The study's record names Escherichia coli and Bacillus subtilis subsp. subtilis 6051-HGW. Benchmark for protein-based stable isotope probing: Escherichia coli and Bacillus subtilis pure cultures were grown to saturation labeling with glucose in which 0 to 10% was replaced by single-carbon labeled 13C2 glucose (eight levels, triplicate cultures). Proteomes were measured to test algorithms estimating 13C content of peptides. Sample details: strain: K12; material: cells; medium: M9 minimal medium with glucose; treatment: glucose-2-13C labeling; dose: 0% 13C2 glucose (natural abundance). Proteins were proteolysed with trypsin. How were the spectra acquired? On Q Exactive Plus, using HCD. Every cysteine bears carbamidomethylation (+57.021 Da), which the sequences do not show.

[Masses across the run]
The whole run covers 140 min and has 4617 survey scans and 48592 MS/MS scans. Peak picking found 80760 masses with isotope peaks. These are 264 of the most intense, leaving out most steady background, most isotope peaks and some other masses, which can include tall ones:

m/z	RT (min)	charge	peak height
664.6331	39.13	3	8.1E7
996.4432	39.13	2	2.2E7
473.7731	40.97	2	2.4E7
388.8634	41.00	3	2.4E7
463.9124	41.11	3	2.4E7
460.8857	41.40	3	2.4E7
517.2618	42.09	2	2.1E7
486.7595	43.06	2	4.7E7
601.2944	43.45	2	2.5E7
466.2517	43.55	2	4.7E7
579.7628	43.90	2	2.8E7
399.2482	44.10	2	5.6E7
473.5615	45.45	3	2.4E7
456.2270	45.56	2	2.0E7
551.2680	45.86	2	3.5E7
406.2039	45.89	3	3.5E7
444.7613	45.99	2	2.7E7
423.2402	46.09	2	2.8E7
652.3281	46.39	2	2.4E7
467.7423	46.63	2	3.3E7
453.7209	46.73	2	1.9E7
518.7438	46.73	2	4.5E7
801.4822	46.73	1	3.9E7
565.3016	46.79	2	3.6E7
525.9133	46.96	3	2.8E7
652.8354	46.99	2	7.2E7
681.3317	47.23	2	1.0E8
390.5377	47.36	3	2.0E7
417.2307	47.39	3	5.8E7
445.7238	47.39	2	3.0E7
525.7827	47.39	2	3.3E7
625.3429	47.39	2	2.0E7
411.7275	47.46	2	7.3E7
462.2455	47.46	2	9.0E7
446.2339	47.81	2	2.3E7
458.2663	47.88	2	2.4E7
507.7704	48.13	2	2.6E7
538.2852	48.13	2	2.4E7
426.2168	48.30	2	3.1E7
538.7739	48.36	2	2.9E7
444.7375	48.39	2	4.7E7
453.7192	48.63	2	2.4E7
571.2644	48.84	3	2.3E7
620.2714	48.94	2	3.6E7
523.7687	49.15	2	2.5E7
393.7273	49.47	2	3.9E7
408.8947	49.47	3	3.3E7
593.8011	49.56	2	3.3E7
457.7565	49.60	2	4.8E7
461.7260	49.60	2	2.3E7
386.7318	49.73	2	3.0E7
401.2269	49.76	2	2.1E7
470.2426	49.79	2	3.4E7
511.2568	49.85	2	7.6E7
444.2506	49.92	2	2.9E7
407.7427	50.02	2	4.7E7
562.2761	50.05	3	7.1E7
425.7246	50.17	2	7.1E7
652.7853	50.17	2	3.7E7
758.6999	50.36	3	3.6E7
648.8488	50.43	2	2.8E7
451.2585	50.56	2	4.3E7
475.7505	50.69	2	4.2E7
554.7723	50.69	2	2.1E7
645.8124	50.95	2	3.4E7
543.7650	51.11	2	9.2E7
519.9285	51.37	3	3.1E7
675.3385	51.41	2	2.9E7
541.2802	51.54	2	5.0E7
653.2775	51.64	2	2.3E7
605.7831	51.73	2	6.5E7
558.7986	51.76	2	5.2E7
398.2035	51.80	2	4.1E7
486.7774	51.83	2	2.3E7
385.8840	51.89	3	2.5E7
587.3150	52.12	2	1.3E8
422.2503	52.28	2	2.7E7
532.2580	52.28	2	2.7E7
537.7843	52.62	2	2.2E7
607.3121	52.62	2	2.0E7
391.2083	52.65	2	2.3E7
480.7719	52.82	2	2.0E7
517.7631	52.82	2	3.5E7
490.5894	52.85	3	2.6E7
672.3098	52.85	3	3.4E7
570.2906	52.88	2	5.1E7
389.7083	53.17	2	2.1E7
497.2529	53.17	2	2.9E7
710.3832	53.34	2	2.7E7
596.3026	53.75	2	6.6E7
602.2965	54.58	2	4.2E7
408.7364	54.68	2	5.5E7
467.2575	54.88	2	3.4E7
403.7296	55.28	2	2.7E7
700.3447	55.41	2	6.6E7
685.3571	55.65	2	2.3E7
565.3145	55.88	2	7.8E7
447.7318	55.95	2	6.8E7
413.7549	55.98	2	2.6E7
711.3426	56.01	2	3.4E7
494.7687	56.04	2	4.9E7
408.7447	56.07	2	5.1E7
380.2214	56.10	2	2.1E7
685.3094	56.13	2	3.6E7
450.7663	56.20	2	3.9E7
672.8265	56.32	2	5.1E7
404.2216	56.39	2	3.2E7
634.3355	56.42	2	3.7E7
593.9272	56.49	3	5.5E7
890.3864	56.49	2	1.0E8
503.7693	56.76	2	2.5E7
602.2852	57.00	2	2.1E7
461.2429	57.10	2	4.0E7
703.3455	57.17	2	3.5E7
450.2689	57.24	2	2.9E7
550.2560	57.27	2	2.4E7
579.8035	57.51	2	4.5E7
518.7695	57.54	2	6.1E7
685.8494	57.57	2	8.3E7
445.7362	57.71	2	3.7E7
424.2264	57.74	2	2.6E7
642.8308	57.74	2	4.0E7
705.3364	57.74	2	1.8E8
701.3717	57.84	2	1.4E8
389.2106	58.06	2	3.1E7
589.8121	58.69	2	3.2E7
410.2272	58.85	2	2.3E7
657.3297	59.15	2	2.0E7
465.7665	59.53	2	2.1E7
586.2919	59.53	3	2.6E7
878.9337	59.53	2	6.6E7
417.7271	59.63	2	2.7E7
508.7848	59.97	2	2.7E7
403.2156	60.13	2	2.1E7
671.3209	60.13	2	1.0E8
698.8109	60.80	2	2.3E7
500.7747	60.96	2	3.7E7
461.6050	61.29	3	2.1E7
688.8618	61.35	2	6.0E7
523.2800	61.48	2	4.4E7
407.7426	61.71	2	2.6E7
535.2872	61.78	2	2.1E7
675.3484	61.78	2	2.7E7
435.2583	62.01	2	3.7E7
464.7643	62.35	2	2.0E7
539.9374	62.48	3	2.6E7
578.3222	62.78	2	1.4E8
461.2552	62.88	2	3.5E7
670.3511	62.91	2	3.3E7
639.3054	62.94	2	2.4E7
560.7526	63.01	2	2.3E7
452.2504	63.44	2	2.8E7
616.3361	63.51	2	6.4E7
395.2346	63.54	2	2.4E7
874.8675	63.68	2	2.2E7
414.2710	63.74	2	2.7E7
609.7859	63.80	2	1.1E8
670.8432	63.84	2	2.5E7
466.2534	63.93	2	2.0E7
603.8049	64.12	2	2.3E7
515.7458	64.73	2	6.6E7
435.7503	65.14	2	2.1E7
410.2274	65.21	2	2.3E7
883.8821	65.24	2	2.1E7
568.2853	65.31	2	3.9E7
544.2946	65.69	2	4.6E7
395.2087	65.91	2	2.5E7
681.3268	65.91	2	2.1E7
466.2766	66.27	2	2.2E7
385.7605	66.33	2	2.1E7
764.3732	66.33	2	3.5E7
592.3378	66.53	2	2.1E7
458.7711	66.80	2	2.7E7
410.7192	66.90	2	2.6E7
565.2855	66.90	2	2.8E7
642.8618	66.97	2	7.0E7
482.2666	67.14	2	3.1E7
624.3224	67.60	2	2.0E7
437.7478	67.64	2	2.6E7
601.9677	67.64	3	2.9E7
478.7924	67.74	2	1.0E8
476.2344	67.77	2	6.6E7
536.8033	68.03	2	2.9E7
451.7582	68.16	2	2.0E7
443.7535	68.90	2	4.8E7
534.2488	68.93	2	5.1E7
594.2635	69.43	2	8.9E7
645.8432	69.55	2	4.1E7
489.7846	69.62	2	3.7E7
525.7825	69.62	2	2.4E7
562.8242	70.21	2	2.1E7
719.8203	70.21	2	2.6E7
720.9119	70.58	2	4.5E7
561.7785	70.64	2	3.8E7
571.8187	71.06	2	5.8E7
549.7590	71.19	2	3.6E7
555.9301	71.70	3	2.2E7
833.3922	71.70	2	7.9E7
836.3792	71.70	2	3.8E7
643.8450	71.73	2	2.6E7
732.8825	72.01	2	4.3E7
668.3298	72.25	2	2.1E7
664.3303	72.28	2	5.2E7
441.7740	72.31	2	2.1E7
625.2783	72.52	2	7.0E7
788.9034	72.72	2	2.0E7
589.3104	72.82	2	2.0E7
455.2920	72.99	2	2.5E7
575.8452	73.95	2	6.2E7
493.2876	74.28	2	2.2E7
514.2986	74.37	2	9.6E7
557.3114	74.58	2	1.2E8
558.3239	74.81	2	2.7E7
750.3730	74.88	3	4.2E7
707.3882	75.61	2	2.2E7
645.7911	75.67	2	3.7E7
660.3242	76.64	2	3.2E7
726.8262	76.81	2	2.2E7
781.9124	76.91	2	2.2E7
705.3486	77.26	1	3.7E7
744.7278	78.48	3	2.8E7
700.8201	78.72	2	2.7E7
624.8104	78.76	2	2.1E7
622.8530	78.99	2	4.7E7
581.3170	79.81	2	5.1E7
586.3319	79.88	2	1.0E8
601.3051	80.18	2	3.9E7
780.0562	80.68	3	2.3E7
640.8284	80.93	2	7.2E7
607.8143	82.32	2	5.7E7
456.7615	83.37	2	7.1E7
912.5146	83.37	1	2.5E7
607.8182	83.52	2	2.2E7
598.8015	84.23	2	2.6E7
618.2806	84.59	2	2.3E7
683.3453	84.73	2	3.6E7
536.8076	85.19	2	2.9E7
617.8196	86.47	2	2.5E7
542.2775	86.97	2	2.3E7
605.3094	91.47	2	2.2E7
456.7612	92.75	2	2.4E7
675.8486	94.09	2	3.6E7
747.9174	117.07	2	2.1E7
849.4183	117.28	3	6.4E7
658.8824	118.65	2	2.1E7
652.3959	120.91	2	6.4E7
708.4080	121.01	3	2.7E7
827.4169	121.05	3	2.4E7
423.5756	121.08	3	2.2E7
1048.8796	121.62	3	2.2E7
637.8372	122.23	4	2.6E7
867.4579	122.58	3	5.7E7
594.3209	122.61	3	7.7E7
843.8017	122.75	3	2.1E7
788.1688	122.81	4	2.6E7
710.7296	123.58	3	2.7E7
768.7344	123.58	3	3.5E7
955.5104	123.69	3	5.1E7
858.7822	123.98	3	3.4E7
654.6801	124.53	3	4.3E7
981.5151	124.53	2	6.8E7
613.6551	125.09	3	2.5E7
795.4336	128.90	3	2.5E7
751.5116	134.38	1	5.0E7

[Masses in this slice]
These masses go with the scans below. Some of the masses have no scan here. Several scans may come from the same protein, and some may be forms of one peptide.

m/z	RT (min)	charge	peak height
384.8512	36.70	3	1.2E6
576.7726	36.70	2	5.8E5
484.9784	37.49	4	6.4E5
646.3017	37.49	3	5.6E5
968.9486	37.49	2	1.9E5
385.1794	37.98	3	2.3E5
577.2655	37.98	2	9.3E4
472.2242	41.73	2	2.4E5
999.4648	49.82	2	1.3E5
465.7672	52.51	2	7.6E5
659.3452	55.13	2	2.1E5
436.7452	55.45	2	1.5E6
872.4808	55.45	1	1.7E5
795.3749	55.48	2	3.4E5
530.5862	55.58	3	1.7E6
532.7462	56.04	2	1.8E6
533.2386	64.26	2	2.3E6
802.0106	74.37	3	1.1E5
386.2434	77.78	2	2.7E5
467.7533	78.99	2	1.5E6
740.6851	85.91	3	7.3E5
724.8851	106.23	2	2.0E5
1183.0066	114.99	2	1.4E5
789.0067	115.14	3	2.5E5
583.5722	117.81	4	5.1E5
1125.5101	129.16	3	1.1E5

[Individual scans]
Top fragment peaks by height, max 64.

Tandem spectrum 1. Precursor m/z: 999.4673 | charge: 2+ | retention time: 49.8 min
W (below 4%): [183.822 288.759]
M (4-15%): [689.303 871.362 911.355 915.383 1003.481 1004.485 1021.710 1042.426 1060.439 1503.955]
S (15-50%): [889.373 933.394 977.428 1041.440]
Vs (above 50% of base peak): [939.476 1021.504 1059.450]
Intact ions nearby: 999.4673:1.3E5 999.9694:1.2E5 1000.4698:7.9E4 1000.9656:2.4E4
Peak assignments: no assignments
Assignment: no confident match

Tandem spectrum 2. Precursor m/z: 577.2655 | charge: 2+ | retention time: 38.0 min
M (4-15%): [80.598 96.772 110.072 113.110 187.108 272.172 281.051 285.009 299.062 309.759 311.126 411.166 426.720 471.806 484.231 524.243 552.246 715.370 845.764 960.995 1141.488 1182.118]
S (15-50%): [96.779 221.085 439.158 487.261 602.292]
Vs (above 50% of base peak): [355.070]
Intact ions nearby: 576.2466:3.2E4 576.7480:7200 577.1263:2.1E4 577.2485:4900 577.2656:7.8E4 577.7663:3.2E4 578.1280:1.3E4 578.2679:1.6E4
Peak assignments: 272.172 is y2, 487.261 is y4, 602.292 is y5, 715.370 is y6, 426.720 is y7(2+), 484.231 is y8(2+), 439.158 is b4, 552.246 is b5, 411.166 is a4, 524.243 is a5, 110.072 is Imm-H
Assignment: GEDHIN[Deamidated]NTPR (high, 98%)

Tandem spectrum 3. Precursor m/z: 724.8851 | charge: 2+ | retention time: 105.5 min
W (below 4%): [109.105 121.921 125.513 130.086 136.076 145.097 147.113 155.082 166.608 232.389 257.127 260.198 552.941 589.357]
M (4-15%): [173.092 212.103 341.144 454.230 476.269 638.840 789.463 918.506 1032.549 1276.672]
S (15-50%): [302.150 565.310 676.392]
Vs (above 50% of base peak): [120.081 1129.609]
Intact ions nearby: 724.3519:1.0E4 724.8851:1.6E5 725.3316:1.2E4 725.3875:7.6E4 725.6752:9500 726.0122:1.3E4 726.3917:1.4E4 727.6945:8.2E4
Peak assignments: 147.113 is y1, 260.198 is y2, 476.269 is y4, 589.357 is y5, 676.392 is y6, 789.463 is y7, 918.506 is y8, 1032.549 is y9, 1129.609 is y10, 565.310 is y10(2+), 1276.672 is y11, 638.840 is y11(2+), 173.092 is b2, 130.086 is y1-NH3, 155.082 is b2-H2O, 302.150 is b3-H2O, 145.097 is a2, 212.103 is int. PN, 341.144 is int. PNE, 454.230 is int. PNEL, 120.081 is Imm-F
Assignment: ATFPNELSLSELK (high, 99%)

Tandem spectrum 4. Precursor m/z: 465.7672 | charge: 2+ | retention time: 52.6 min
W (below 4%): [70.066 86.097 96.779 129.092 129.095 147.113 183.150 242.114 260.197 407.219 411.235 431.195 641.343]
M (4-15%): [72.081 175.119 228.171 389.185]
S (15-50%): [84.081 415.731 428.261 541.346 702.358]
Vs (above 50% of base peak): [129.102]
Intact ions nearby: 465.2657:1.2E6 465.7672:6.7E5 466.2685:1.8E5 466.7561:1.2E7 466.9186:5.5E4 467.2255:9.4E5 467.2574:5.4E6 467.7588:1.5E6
Peak assignments: 147.113 is y1, 260.197 is y2, 129.102 is y1-H2O, 84.081 is Imm-K-NH3, 86.097 is Imm-L/I
Assignment: KELDNAIK (low, 60%)

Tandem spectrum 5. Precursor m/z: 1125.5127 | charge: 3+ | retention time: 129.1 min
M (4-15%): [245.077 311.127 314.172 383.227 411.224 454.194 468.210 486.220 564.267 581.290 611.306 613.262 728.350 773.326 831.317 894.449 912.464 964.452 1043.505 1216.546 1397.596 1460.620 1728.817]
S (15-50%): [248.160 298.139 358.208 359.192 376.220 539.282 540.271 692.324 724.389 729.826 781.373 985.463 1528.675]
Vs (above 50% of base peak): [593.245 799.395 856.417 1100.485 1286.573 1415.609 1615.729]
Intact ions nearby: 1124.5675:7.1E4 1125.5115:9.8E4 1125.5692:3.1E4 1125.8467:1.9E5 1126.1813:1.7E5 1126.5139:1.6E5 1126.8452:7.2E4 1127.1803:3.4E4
Peak assignments: 248.160 is y2, 376.220 is y3, 539.282 is y4, 856.417 is y7, 985.463 is y8, 1100.485 is y9, 1286.573 is y10, 1415.609 is y11, 1528.675 is y12, 1615.729 is y13, 1728.817 is y14, 486.220 is b5, 728.350 is b7, 799.395 is b8, 912.464 is b9, 1043.505 is b10, 1460.620 is b14, 358.208 is y3-H2O, 359.192 is y3-NH3, 1397.596 is y11-H2O, 468.210 is b5-H2O, 581.290 is b6-H2O, 781.373 is b8-H2O, 894.449 is b9-H2O, 245.077 is int. DE, 298.139 is int. PEA, 314.172 is int. EAI, 411.224 is int. PEAI, 611.306 is int. PEAIEA
Assignment: STPEAIEAIMDGMNWLSLEWDEGPYYQTK (high, 99%)

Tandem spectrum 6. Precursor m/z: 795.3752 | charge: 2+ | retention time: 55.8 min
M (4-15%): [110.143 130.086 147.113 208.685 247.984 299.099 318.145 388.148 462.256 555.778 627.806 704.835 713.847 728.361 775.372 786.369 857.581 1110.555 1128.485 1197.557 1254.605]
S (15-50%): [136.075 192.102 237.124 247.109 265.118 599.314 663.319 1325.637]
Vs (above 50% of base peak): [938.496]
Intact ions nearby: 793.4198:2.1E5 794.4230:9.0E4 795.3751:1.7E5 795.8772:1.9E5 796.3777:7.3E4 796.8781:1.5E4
Peak assignments: 147.113 is y1, 462.256 is y4, 599.314 is y5, 728.361 is y6, 938.496 is y8, 1110.555 is y10, 555.778 is y10(2+), 1197.557 is y11, 1254.605 is y12, 627.806 is y12(2+), 1325.637 is y13, 663.319 is y13(2+), 713.847 is y14(2+), 265.118 is b2, 1128.485 is b11, 130.086 is y1-NH3, 704.835 is y14-H2O(2+), 247.109 is b2-H2O, 318.145 is b3-H2O, 237.124 is a2, 786.369 is precursor-H2O(2+), 136.075 is Imm-Y
Assignment: YTAGSGDPLEHESVK (high, 99%)

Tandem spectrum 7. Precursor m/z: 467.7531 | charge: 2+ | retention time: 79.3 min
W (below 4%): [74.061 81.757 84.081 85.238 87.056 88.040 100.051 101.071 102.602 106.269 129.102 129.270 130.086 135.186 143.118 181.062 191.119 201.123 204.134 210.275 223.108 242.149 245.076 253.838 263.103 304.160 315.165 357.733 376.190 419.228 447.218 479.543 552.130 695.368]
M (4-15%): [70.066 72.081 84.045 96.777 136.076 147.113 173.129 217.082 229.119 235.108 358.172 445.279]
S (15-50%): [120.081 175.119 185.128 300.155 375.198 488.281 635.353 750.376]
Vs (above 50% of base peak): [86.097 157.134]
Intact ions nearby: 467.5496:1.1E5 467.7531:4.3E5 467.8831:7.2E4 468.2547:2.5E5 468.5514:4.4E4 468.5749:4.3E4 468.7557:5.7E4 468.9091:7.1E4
Peak assignments: 175.119 is y1, 304.160 is y2, 375.198 is y3, 488.281 is y4, 635.353 is y5, 750.376 is y6, 185.128 is b2, 300.155 is b3, 447.218 is b4, 358.172 is y3-NH3, 157.134 is a2, 419.228 is a4, 201.123 is int. LD-CO, 229.119 is int. LD, 235.108 is int. DF-CO, 263.103 is int. DF, 84.045 is Imm-E-H2O, 86.097 is Imm-L/I, 88.040 is Imm-D, 120.081 is Imm-F
Assignment: ALDFIAER (high, 99%)

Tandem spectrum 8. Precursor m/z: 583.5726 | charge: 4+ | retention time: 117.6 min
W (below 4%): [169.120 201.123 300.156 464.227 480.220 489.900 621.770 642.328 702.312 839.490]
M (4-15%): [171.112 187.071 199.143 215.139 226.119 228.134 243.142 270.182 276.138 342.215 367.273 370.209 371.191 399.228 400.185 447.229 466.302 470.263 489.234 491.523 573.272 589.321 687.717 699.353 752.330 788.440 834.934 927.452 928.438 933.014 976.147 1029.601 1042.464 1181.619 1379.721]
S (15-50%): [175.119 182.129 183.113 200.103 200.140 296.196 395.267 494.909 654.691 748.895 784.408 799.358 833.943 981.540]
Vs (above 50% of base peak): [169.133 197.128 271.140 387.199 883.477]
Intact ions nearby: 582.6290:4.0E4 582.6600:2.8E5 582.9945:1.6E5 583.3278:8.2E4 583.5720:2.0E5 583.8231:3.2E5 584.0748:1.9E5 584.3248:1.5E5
Peak assignments: 175.119 is y1, 387.199 is y3, 573.272 is y5, 702.312 is y6, 799.358 is y7, 400.185 is y7(2+), 927.452 is y8, 464.227 is y8(2+), 1042.464 is y9, 642.328 is y11(2+), 699.353 is y12(2+), 748.895 is y13(2+), 784.408 is y14(2+), 833.943 is y15(2+), 883.477 is y16(2+), 589.321 is y16(3+), 933.014 is y17(2+), 981.540 is y18(2+), 654.691 is y18(3+), 687.717 is y19(3+), 271.140 is b3, 370.209 is b4, 243.142 is a3, 342.215 is a4, 169.133 is int. VP-CO, 171.112 is int. VA, 187.071 is int. AD, 197.128 is int. VP, 199.143 is int. VV, 200.103 is int. AQ, 200.140 is int. QV-CO, 228.134 is int. QV, 270.182 is int. VVA, 296.196 is int. VPV, 395.267 is int. VPVV, 466.302 is int. PVVVA
Assignment: AAQVPVVVAVNKIDKPEADPDR (high, 99%)

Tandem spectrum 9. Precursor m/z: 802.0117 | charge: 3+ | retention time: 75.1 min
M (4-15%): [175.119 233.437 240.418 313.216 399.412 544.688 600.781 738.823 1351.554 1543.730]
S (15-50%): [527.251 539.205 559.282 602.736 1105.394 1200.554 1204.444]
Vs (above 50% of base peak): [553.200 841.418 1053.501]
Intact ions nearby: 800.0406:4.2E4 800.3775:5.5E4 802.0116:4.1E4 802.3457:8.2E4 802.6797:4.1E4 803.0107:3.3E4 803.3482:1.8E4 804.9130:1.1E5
Peak assignments: 175.119 is y1, 559.282 is y5, 841.418 is y8, 1053.501 is y10, 527.251 is y10(2+), 1200.554 is y11, 600.781 is y11(2+), 1105.394 is b10, 553.200 is b10(2+), 602.736 is b11(2+), 544.688 is b10-NH3(2+)
Assignment: CGN[Ammonia-loss]CDAHLGHVFPDGPQPTGER (very low, 35%)

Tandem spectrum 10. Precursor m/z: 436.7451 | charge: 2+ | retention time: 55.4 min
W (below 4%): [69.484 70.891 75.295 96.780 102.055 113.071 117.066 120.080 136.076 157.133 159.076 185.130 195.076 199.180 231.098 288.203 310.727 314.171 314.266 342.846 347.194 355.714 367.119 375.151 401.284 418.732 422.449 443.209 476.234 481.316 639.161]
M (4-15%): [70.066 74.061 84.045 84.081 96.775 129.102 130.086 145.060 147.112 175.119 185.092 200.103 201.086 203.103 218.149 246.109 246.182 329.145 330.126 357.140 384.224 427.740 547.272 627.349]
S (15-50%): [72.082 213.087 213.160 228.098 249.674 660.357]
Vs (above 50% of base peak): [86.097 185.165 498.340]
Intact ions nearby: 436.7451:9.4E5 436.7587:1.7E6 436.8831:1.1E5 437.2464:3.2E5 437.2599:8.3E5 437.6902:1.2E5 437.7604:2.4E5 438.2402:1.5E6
Peak assignments: 175.119 is y1, 288.203 is y2, 401.284 is y3, 498.340 is y4, 249.674 is y4(2+), 145.060 is b2, 246.109 is b3, 375.151 is b4, 481.316 is y4-NH3, 355.714 is y6-H2O(2+), 384.224 is y7-H2O(2+), 228.098 is b3-H2O, 357.140 is b4-H2O, 117.066 is a2, 427.740 is precursor-H2O(2+), 70.066 is Imm-P, 74.061 is Imm-T, 84.045 is Imm-E-H2O, 86.097 is Imm-L/I, 102.055 is Imm-E
Assignment: SGTEPLIR (high, 99%)

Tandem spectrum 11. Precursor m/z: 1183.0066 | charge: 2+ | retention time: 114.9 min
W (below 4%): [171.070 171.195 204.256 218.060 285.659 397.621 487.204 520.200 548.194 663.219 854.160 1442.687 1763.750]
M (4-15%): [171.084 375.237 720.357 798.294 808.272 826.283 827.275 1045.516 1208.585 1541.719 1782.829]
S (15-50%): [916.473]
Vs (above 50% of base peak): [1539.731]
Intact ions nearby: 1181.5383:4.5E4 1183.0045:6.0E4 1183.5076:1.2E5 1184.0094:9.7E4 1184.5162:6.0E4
Peak assignments: 375.237 is y3, 720.357 is y6, 916.473 is y8, 1045.516 is y9, 1208.585 is y10, 1442.687 is y12, 1539.731 is y13, 1782.829 is y15, 826.283 is b7, 808.272 is b7-H2O, 798.294 is a7, 218.060 is int. GC
Assignment: YDSGCGWPSFYEPVSEESIR (fairly high, 90%)

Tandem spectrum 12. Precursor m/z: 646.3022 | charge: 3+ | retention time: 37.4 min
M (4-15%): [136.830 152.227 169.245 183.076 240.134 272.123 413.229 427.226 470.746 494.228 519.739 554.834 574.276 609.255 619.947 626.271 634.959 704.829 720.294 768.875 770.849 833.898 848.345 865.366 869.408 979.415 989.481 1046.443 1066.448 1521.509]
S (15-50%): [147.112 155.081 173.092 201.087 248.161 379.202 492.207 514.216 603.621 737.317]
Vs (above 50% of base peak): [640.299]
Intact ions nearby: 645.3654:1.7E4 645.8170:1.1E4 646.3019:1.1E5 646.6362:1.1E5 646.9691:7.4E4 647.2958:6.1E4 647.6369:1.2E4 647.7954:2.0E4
Peak assignments: 147.112 is y1, 248.161 is y2, 379.202 is y3, 494.228 is y4, 609.255 is y5, 737.317 is y6, 865.366 is y7, 979.415 is y8, 1066.448 is y9, 704.829 is y12(2+), 768.875 is y13(2+), 201.087 is b2, 272.123 is b3, 720.294 is y6-NH3, 848.345 is y7-NH3, 183.076 is b2-H2O, 626.271 is b6-H2O, 427.226 is b8-H2O(2+), 470.746 is b9-H2O(2+), 770.849 is b14-H2O(2+), 173.092 is a2, 640.299 is precursor-H2O(3+)
Assignment: EAAEKDKVSNQQDDMTK (high, 99%)

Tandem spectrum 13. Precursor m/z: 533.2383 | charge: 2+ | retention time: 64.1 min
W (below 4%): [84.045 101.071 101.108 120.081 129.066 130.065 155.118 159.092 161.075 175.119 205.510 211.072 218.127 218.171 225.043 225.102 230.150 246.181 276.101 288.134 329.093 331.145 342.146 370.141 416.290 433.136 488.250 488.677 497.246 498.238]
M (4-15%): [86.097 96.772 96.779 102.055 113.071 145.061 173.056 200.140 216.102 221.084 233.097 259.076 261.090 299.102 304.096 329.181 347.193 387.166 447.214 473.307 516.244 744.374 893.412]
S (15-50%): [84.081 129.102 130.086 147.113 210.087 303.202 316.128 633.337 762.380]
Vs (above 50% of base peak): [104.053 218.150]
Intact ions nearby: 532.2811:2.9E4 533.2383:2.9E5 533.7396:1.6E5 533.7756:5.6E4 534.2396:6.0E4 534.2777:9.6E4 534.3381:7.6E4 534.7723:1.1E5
Peak assignments: 147.113 is y1, 246.181 is y2, 303.202 is y3, 416.290 is y4, 473.307 is y5, 633.337 is y6, 762.380 is y7, 893.412 is y8, 447.214 is y8(2+), 173.056 is b2, 304.096 is b3, 433.136 is b4, 129.102 is y1-H2O, 130.086 is y1-NH3, 744.374 is y7-H2O, 145.061 is a2, 276.101 is a3, 233.097 is int. ME-CO, 261.090 is int. ME, 331.145 is int. CGI, 84.045 is Imm-E-H2O, 84.081 is Imm-K-NH3, 86.097 is Imm-L/I, 101.108 is Imm-K, 102.055 is Imm-E, 104.053 is Imm-M
Assignment: N[Deamidated]GMECGIGVK (high, 98%)

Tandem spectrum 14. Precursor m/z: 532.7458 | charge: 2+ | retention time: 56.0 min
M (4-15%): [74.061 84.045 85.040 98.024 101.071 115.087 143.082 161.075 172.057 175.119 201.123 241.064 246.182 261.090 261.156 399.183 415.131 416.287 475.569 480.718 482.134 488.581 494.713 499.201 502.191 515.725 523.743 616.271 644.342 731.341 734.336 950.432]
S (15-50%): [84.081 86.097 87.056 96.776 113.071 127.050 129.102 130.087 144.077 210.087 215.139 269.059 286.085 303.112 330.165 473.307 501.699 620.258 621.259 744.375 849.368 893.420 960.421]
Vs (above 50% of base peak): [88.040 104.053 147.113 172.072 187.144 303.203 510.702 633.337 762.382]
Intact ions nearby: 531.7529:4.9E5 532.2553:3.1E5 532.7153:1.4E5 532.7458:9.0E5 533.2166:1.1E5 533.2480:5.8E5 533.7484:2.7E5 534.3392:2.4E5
Relative to scan 13, this peptide measures about 0.98 Da lighter. The peaks in common include that scan's y1, y2, y3, y4, y5, y6, y7 and y8. Moved by the same mass: scan 13's b2 to 172.072, b3 to 303.112.
Peak assignments: 147.113 is y1, 246.182 is y2, 303.203 is y3, 416.287 is y4, 473.307 is y5, 633.337 is y6, 762.382 is y7, 893.420 is y8, 172.072 is b2, 303.112 is b3, 129.102 is y1-H2O, 130.087 is y1-NH3, 744.375 is y7-H2O, 286.085 is b3-NH3, 415.131 is b4-NH3, 87.056 is a1, 144.077 is a2, 523.743 is precursor-H2O(2+), 261.090 is int. ME, 84.045 is Imm-E-H2O, 84.081 is Imm-K-NH3, 86.097 is Imm-L/I, 104.053 is Imm-M
Assignment: NGMECGIGVK (high, 99%)

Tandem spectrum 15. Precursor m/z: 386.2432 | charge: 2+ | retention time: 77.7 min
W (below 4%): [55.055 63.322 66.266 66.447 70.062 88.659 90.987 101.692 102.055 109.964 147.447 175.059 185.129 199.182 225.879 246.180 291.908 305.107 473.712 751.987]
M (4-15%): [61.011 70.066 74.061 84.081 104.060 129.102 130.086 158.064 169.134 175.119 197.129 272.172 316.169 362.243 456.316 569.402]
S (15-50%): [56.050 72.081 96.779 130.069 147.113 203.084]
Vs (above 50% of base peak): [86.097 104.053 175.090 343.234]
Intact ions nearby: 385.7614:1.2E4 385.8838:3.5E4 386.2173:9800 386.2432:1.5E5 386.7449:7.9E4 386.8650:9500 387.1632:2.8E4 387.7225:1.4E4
Peak assignments: 147.113 is y1, 246.180 is y2, 343.234 is y3, 456.316 is y4, 569.402 is y5, 203.084 is b2, 316.169 is b3, 129.102 is y1-H2O, 130.086 is y1-NH3, 175.090 is a2, 169.134 is int. PV-CO, 185.129 is int. AL, 197.129 is int. PV, 70.066 is Imm-P, 72.081 is Imm-V, 84.081 is Imm-K-NH3, 86.097 is Imm-L/I, 104.053 is Imm-M
Assignment: MALIPVK (high, 99%)

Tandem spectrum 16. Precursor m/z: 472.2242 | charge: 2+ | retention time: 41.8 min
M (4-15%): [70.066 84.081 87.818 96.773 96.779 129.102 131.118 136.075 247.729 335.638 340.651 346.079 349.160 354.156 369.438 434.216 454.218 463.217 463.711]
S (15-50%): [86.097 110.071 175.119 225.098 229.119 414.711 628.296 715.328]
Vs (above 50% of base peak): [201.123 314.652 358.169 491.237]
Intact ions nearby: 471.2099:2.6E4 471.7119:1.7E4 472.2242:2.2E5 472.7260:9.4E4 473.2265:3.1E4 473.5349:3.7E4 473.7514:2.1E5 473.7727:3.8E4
Peak assignments: 175.119 is y1, 434.216 is y3, 491.237 is y4, 628.296 is y5, 314.652 is y5(2+), 715.328 is y6, 358.169 is y6(2+), 414.711 is y7(2+), 229.119 is b2, 349.160 is y6-H2O(2+), 201.123 is a2, 463.217 is precursor-H2O(2+), 463.711 is precursor-NH3(2+), 225.098 is int. SH, 86.097 is Imm-L/I, 110.071 is Imm-H
Assignment: DLSHGMQR (high, 99%)

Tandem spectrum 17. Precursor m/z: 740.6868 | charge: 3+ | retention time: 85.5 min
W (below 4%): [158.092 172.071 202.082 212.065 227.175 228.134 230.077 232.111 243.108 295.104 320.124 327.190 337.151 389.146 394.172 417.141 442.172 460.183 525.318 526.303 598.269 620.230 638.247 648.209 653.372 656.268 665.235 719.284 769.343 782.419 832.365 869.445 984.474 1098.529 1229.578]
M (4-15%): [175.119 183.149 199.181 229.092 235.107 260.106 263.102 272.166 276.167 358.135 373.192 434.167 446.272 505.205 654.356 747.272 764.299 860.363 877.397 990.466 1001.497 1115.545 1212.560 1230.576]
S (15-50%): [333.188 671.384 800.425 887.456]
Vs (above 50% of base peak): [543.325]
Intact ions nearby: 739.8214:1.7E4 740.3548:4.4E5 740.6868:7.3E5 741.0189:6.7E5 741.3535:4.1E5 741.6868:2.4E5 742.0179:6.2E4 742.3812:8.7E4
Peak assignments: no assignments
Assignment: not identified

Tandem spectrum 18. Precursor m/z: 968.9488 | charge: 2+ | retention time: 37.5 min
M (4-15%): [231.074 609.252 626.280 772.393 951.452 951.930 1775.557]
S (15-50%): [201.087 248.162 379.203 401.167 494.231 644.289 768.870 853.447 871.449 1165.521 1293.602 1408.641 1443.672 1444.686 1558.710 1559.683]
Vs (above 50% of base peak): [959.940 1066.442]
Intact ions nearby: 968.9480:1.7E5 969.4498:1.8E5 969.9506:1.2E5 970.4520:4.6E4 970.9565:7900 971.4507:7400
Same neutral mass as scan 12, at another charge and at about the same time. Shared peaks include that scan's b2, y2, y3, y4, y5, y9 and y13(2+).
Peak assignments: 248.162 is y2, 379.203 is y3, 494.231 is y4, 609.252 is y5, 1066.442 is y9, 1165.521 is y10, 1293.602 is y11, 1408.641 is y12, 768.870 is y13(2+), 201.087 is b2, 401.167 is b4, 644.289 is b6, 772.393 is b7, 871.449 is b8, 1443.672 is b13, 1558.710 is b14, 626.280 is b6-H2O, 853.447 is b8-H2O, 959.940 is precursor-H2O(2+), 1444.686 is b13 13C
Assignment: EAAEKDKVSNQQDDMTK (high, 99%)

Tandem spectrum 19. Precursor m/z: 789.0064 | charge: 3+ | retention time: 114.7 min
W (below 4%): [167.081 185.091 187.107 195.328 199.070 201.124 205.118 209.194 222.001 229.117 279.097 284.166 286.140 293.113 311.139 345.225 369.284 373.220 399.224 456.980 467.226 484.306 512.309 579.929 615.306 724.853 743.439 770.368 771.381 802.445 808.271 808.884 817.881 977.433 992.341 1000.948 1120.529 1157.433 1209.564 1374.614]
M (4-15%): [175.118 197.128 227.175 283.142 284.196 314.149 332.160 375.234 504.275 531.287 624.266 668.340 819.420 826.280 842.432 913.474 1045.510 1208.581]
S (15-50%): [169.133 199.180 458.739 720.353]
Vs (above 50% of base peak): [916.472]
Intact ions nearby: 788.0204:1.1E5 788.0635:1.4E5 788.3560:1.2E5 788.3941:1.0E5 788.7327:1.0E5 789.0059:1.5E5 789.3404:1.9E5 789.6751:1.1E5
The same neutral mass as scan 11, at another charge and at about the same time. The peaks in common include that scan's b7, y3, y6, y8, y9 and y10.
Peak assignments: 175.118 is y1, 375.234 is y3, 504.275 is y4, 720.353 is y6, 819.420 is y7, 916.472 is y8, 458.739 is y8(2+), 1045.510 is y9, 1208.581 is y10, 770.368 is y13(2+), 279.097 is b2, 826.280 is b7, 1157.433 is b10, 615.306 is y5-H2O, 808.271 is b7-H2O, 167.081 is int. PS-H2O, 169.133 is int. PV-CO, 185.091 is int. PS, 187.107 is int. VS, 197.128 is int. PV, 201.124 is int. SI, 283.142 is int. FY-CO, 293.113 is int. YE, 311.139 is int. FY, 314.149 is int. PSF-H2O, 332.160 is int. PSF, 624.266 is int. PSFYE
Assignment: YDSGCGWPSFYEPVSEESIR (high, 99%)

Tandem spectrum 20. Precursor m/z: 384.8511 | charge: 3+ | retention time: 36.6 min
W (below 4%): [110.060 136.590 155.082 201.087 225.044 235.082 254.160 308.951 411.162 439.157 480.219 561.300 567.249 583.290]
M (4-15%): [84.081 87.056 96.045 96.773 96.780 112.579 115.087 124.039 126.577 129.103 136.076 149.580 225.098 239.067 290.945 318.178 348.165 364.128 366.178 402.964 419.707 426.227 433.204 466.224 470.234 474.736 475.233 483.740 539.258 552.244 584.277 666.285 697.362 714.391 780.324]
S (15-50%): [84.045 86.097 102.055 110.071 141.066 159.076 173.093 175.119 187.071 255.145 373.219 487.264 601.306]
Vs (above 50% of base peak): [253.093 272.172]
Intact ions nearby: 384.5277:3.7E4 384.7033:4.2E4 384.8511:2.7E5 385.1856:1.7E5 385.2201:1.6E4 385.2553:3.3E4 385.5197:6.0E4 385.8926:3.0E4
Compared with scan 2, the neutral mass is about 0.98 Da lighter. Recurring here: scan 2's b4, b5, y2 and y4. Moved by the same mass, divided by the ion's charge: that scan's y5 to 601.306, y6 to 714.391, y7(2+) to 426.227, y8(2+) to 483.740.
Peak assignments: 175.119 is y1, 272.172 is y2, 136.590 is y2(2+), 373.219 is y3, 487.264 is y4, 601.306 is y5, 714.391 is y6, 426.227 is y7(2+), 483.740 is y8(2+), 187.071 is b2, 439.157 is b4, 552.244 is b5, 666.285 is b6, 780.324 is b7, 254.160 is y2-H2O, 255.145 is y2-NH3, 470.234 is y4-NH3, 583.290 is y5-H2O, 584.277 is y5-NH3, 697.362 is y6-NH3, 474.736 is y8-H2O(2+), 475.233 is y8-NH3(2+), 539.258 is y9-H2O(2+), 159.076 is a2, 411.162 is a4, 225.098 is int. DH-CO, 253.093 is int. DH, 366.178 is int. DHI, 480.219 is int. DHIN, 84.045 is Imm-E-H2O, 86.097 is Imm-L/I, 87.056 is Imm-N, 102.055 is Imm-E, 110.071 is Imm-H
Assignment: GEDHINNTPR (high, 99%)

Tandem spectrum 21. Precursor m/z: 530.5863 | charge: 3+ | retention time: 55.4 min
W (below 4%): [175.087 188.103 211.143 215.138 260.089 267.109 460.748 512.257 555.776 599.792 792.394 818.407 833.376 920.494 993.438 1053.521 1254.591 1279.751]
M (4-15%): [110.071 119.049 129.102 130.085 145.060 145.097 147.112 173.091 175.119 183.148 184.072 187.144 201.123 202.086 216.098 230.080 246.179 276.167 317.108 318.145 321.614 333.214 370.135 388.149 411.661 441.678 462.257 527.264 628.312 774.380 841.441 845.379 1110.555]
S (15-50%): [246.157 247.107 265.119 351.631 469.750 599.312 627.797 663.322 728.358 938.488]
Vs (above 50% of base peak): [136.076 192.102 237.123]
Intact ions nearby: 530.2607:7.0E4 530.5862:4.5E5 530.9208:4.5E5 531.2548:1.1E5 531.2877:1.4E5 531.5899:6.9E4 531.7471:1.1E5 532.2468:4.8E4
Same neutral mass as scan 6, at another charge and at about the same time. Shared peaks include that scan's y5, y6, y8, y10, y10(2+), y12, y12(2+) and y13(2+).
Peak assignments: 147.112 is y1, 246.179 is y2, 333.214 is y3, 462.257 is y4, 599.312 is y5, 728.358 is y6, 841.441 is y7, 938.488 is y8, 469.750 is y8(2+), 1053.521 is y9, 527.264 is y9(2+), 1110.555 is y10, 555.776 is y10(2+), 1254.591 is y12, 627.797 is y12(2+), 663.322 is y13(2+), 265.119 is b2, 129.102 is y1-H2O, 130.085 is y1-NH3, 920.494 is y8-H2O, 460.748 is y8-H2O(2+), 247.107 is b2-H2O, 318.145 is b3-H2O, 237.123 is a2, 145.060 is int. GS, 145.097 is int. TA-CO, 173.091 is int. TA, 183.148 is int. PL-CO, 211.143 is int. PL, 216.098 is int. AGS, 260.089 is int. SGD, 267.109 is int. EH, 317.108 is int. GSGD, 110.071 is Imm-H, 136.076 is Imm-Y
Assignment: YTAGSGDPLEHESVK (high, 99%)

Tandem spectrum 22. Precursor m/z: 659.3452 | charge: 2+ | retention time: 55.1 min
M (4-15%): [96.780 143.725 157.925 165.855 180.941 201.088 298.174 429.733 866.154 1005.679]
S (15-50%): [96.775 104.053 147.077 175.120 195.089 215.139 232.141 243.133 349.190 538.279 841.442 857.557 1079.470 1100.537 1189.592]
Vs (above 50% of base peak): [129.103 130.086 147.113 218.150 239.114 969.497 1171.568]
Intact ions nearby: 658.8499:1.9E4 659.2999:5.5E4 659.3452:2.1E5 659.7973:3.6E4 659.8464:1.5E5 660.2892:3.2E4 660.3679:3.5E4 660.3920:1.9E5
Peak assignments: 147.113 is y1, 218.150 is y2, 349.190 is y3, 538.279 is y9(2+), 243.133 is b2, 841.442 is b7, 969.497 is b8, 1100.537 is b9, 1171.568 is b10, 129.103 is y1-H2O, 130.086 is y1-NH3, 215.139 is a2, 201.088 is int. EA, 104.053 is Imm-M
Assignment: LEALREEQMAK (high, 99%)

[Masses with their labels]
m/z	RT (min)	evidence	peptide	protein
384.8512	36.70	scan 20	GEDHINNTPR	gltX
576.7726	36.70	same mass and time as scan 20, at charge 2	GEDHINNTPR	gltX
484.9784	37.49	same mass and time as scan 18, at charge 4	EAAEKDKVSNQQDDMTK	infB
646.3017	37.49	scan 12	EAAEKDKVSNQQDDMTK	infB
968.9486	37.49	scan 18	EAAEKDKVSNQQDDMTK	infB
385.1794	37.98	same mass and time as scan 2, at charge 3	GEDHIN[Deamidated]NTPR	gltX
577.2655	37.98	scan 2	GEDHIN[Deamidated]NTPR	gltX
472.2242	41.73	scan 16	DLSHGMQR	msrB
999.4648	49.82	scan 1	unknown	-
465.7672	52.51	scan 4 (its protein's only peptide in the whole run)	KELDNAIK (uncertain)	a variant or close relative of bioK, if the peptide is right (rests on one peptide)
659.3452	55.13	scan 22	LEALREEQMAK	gltX
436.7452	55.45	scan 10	SGTEPLIR	glmM
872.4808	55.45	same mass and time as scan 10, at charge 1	SGTEPLIR	glmM
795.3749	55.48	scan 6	YTAGSGDPLEHESVK	glmM
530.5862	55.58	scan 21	YTAGSGDPLEHESVK	glmM
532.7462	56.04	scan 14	NGMECGIGVK	infB
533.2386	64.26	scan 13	N[Deamidated]GMECGIGVK	infB
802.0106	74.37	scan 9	CGN[Ammonia-loss]CDAHLGHVFPDGPQPTGER (only a guess)	msrB, if the peptide is right
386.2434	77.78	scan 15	MALIPVK	lipA
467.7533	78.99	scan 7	ALDFIAER	gltX
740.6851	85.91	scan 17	unknown	-
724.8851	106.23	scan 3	ATFPNELSLSELK	glmM
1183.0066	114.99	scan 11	YDSGCGWPSFYEPVSEESIR	msrB
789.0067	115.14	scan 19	YDSGCGWPSFYEPVSEESIR	msrB
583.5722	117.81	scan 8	AAQVPVVVAVNKIDKPEADPDR	infB
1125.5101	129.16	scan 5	STPEAIEAIMDGMNWLSLEWDEGPYYQTK	gltX

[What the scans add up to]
- Scans 2, 5, 7, 20 and 22: 4 peptides of Glutamate--tRNA ligase (gltX, P04805). These scans cover residues 49-77, 105-115, 200-209 and 460-467 of its 471 residues.
- Scans 3, 6, 10 and 21: 3 peptides of Phosphoglucosamine mutase (glmM, P31120). These scans cover residues 164-176, 378-392 and 413-420 of its 445 residues.
- Scans 8, 12, 13, 14 and 18: 3 peptides of Translation initiation factor IF-2 (infB, P0A706). These scans cover residues 151-167, 488-509 and 857-866 of its 890 residues.
- Scans 11, 16 and 19: 2 peptides of Peptide methionine sulfoxide reductase MsrB (msrB, P0A748). These scans cover residues 60-79 and 83-90 of its 137 residues. Scan 9 may belong here too.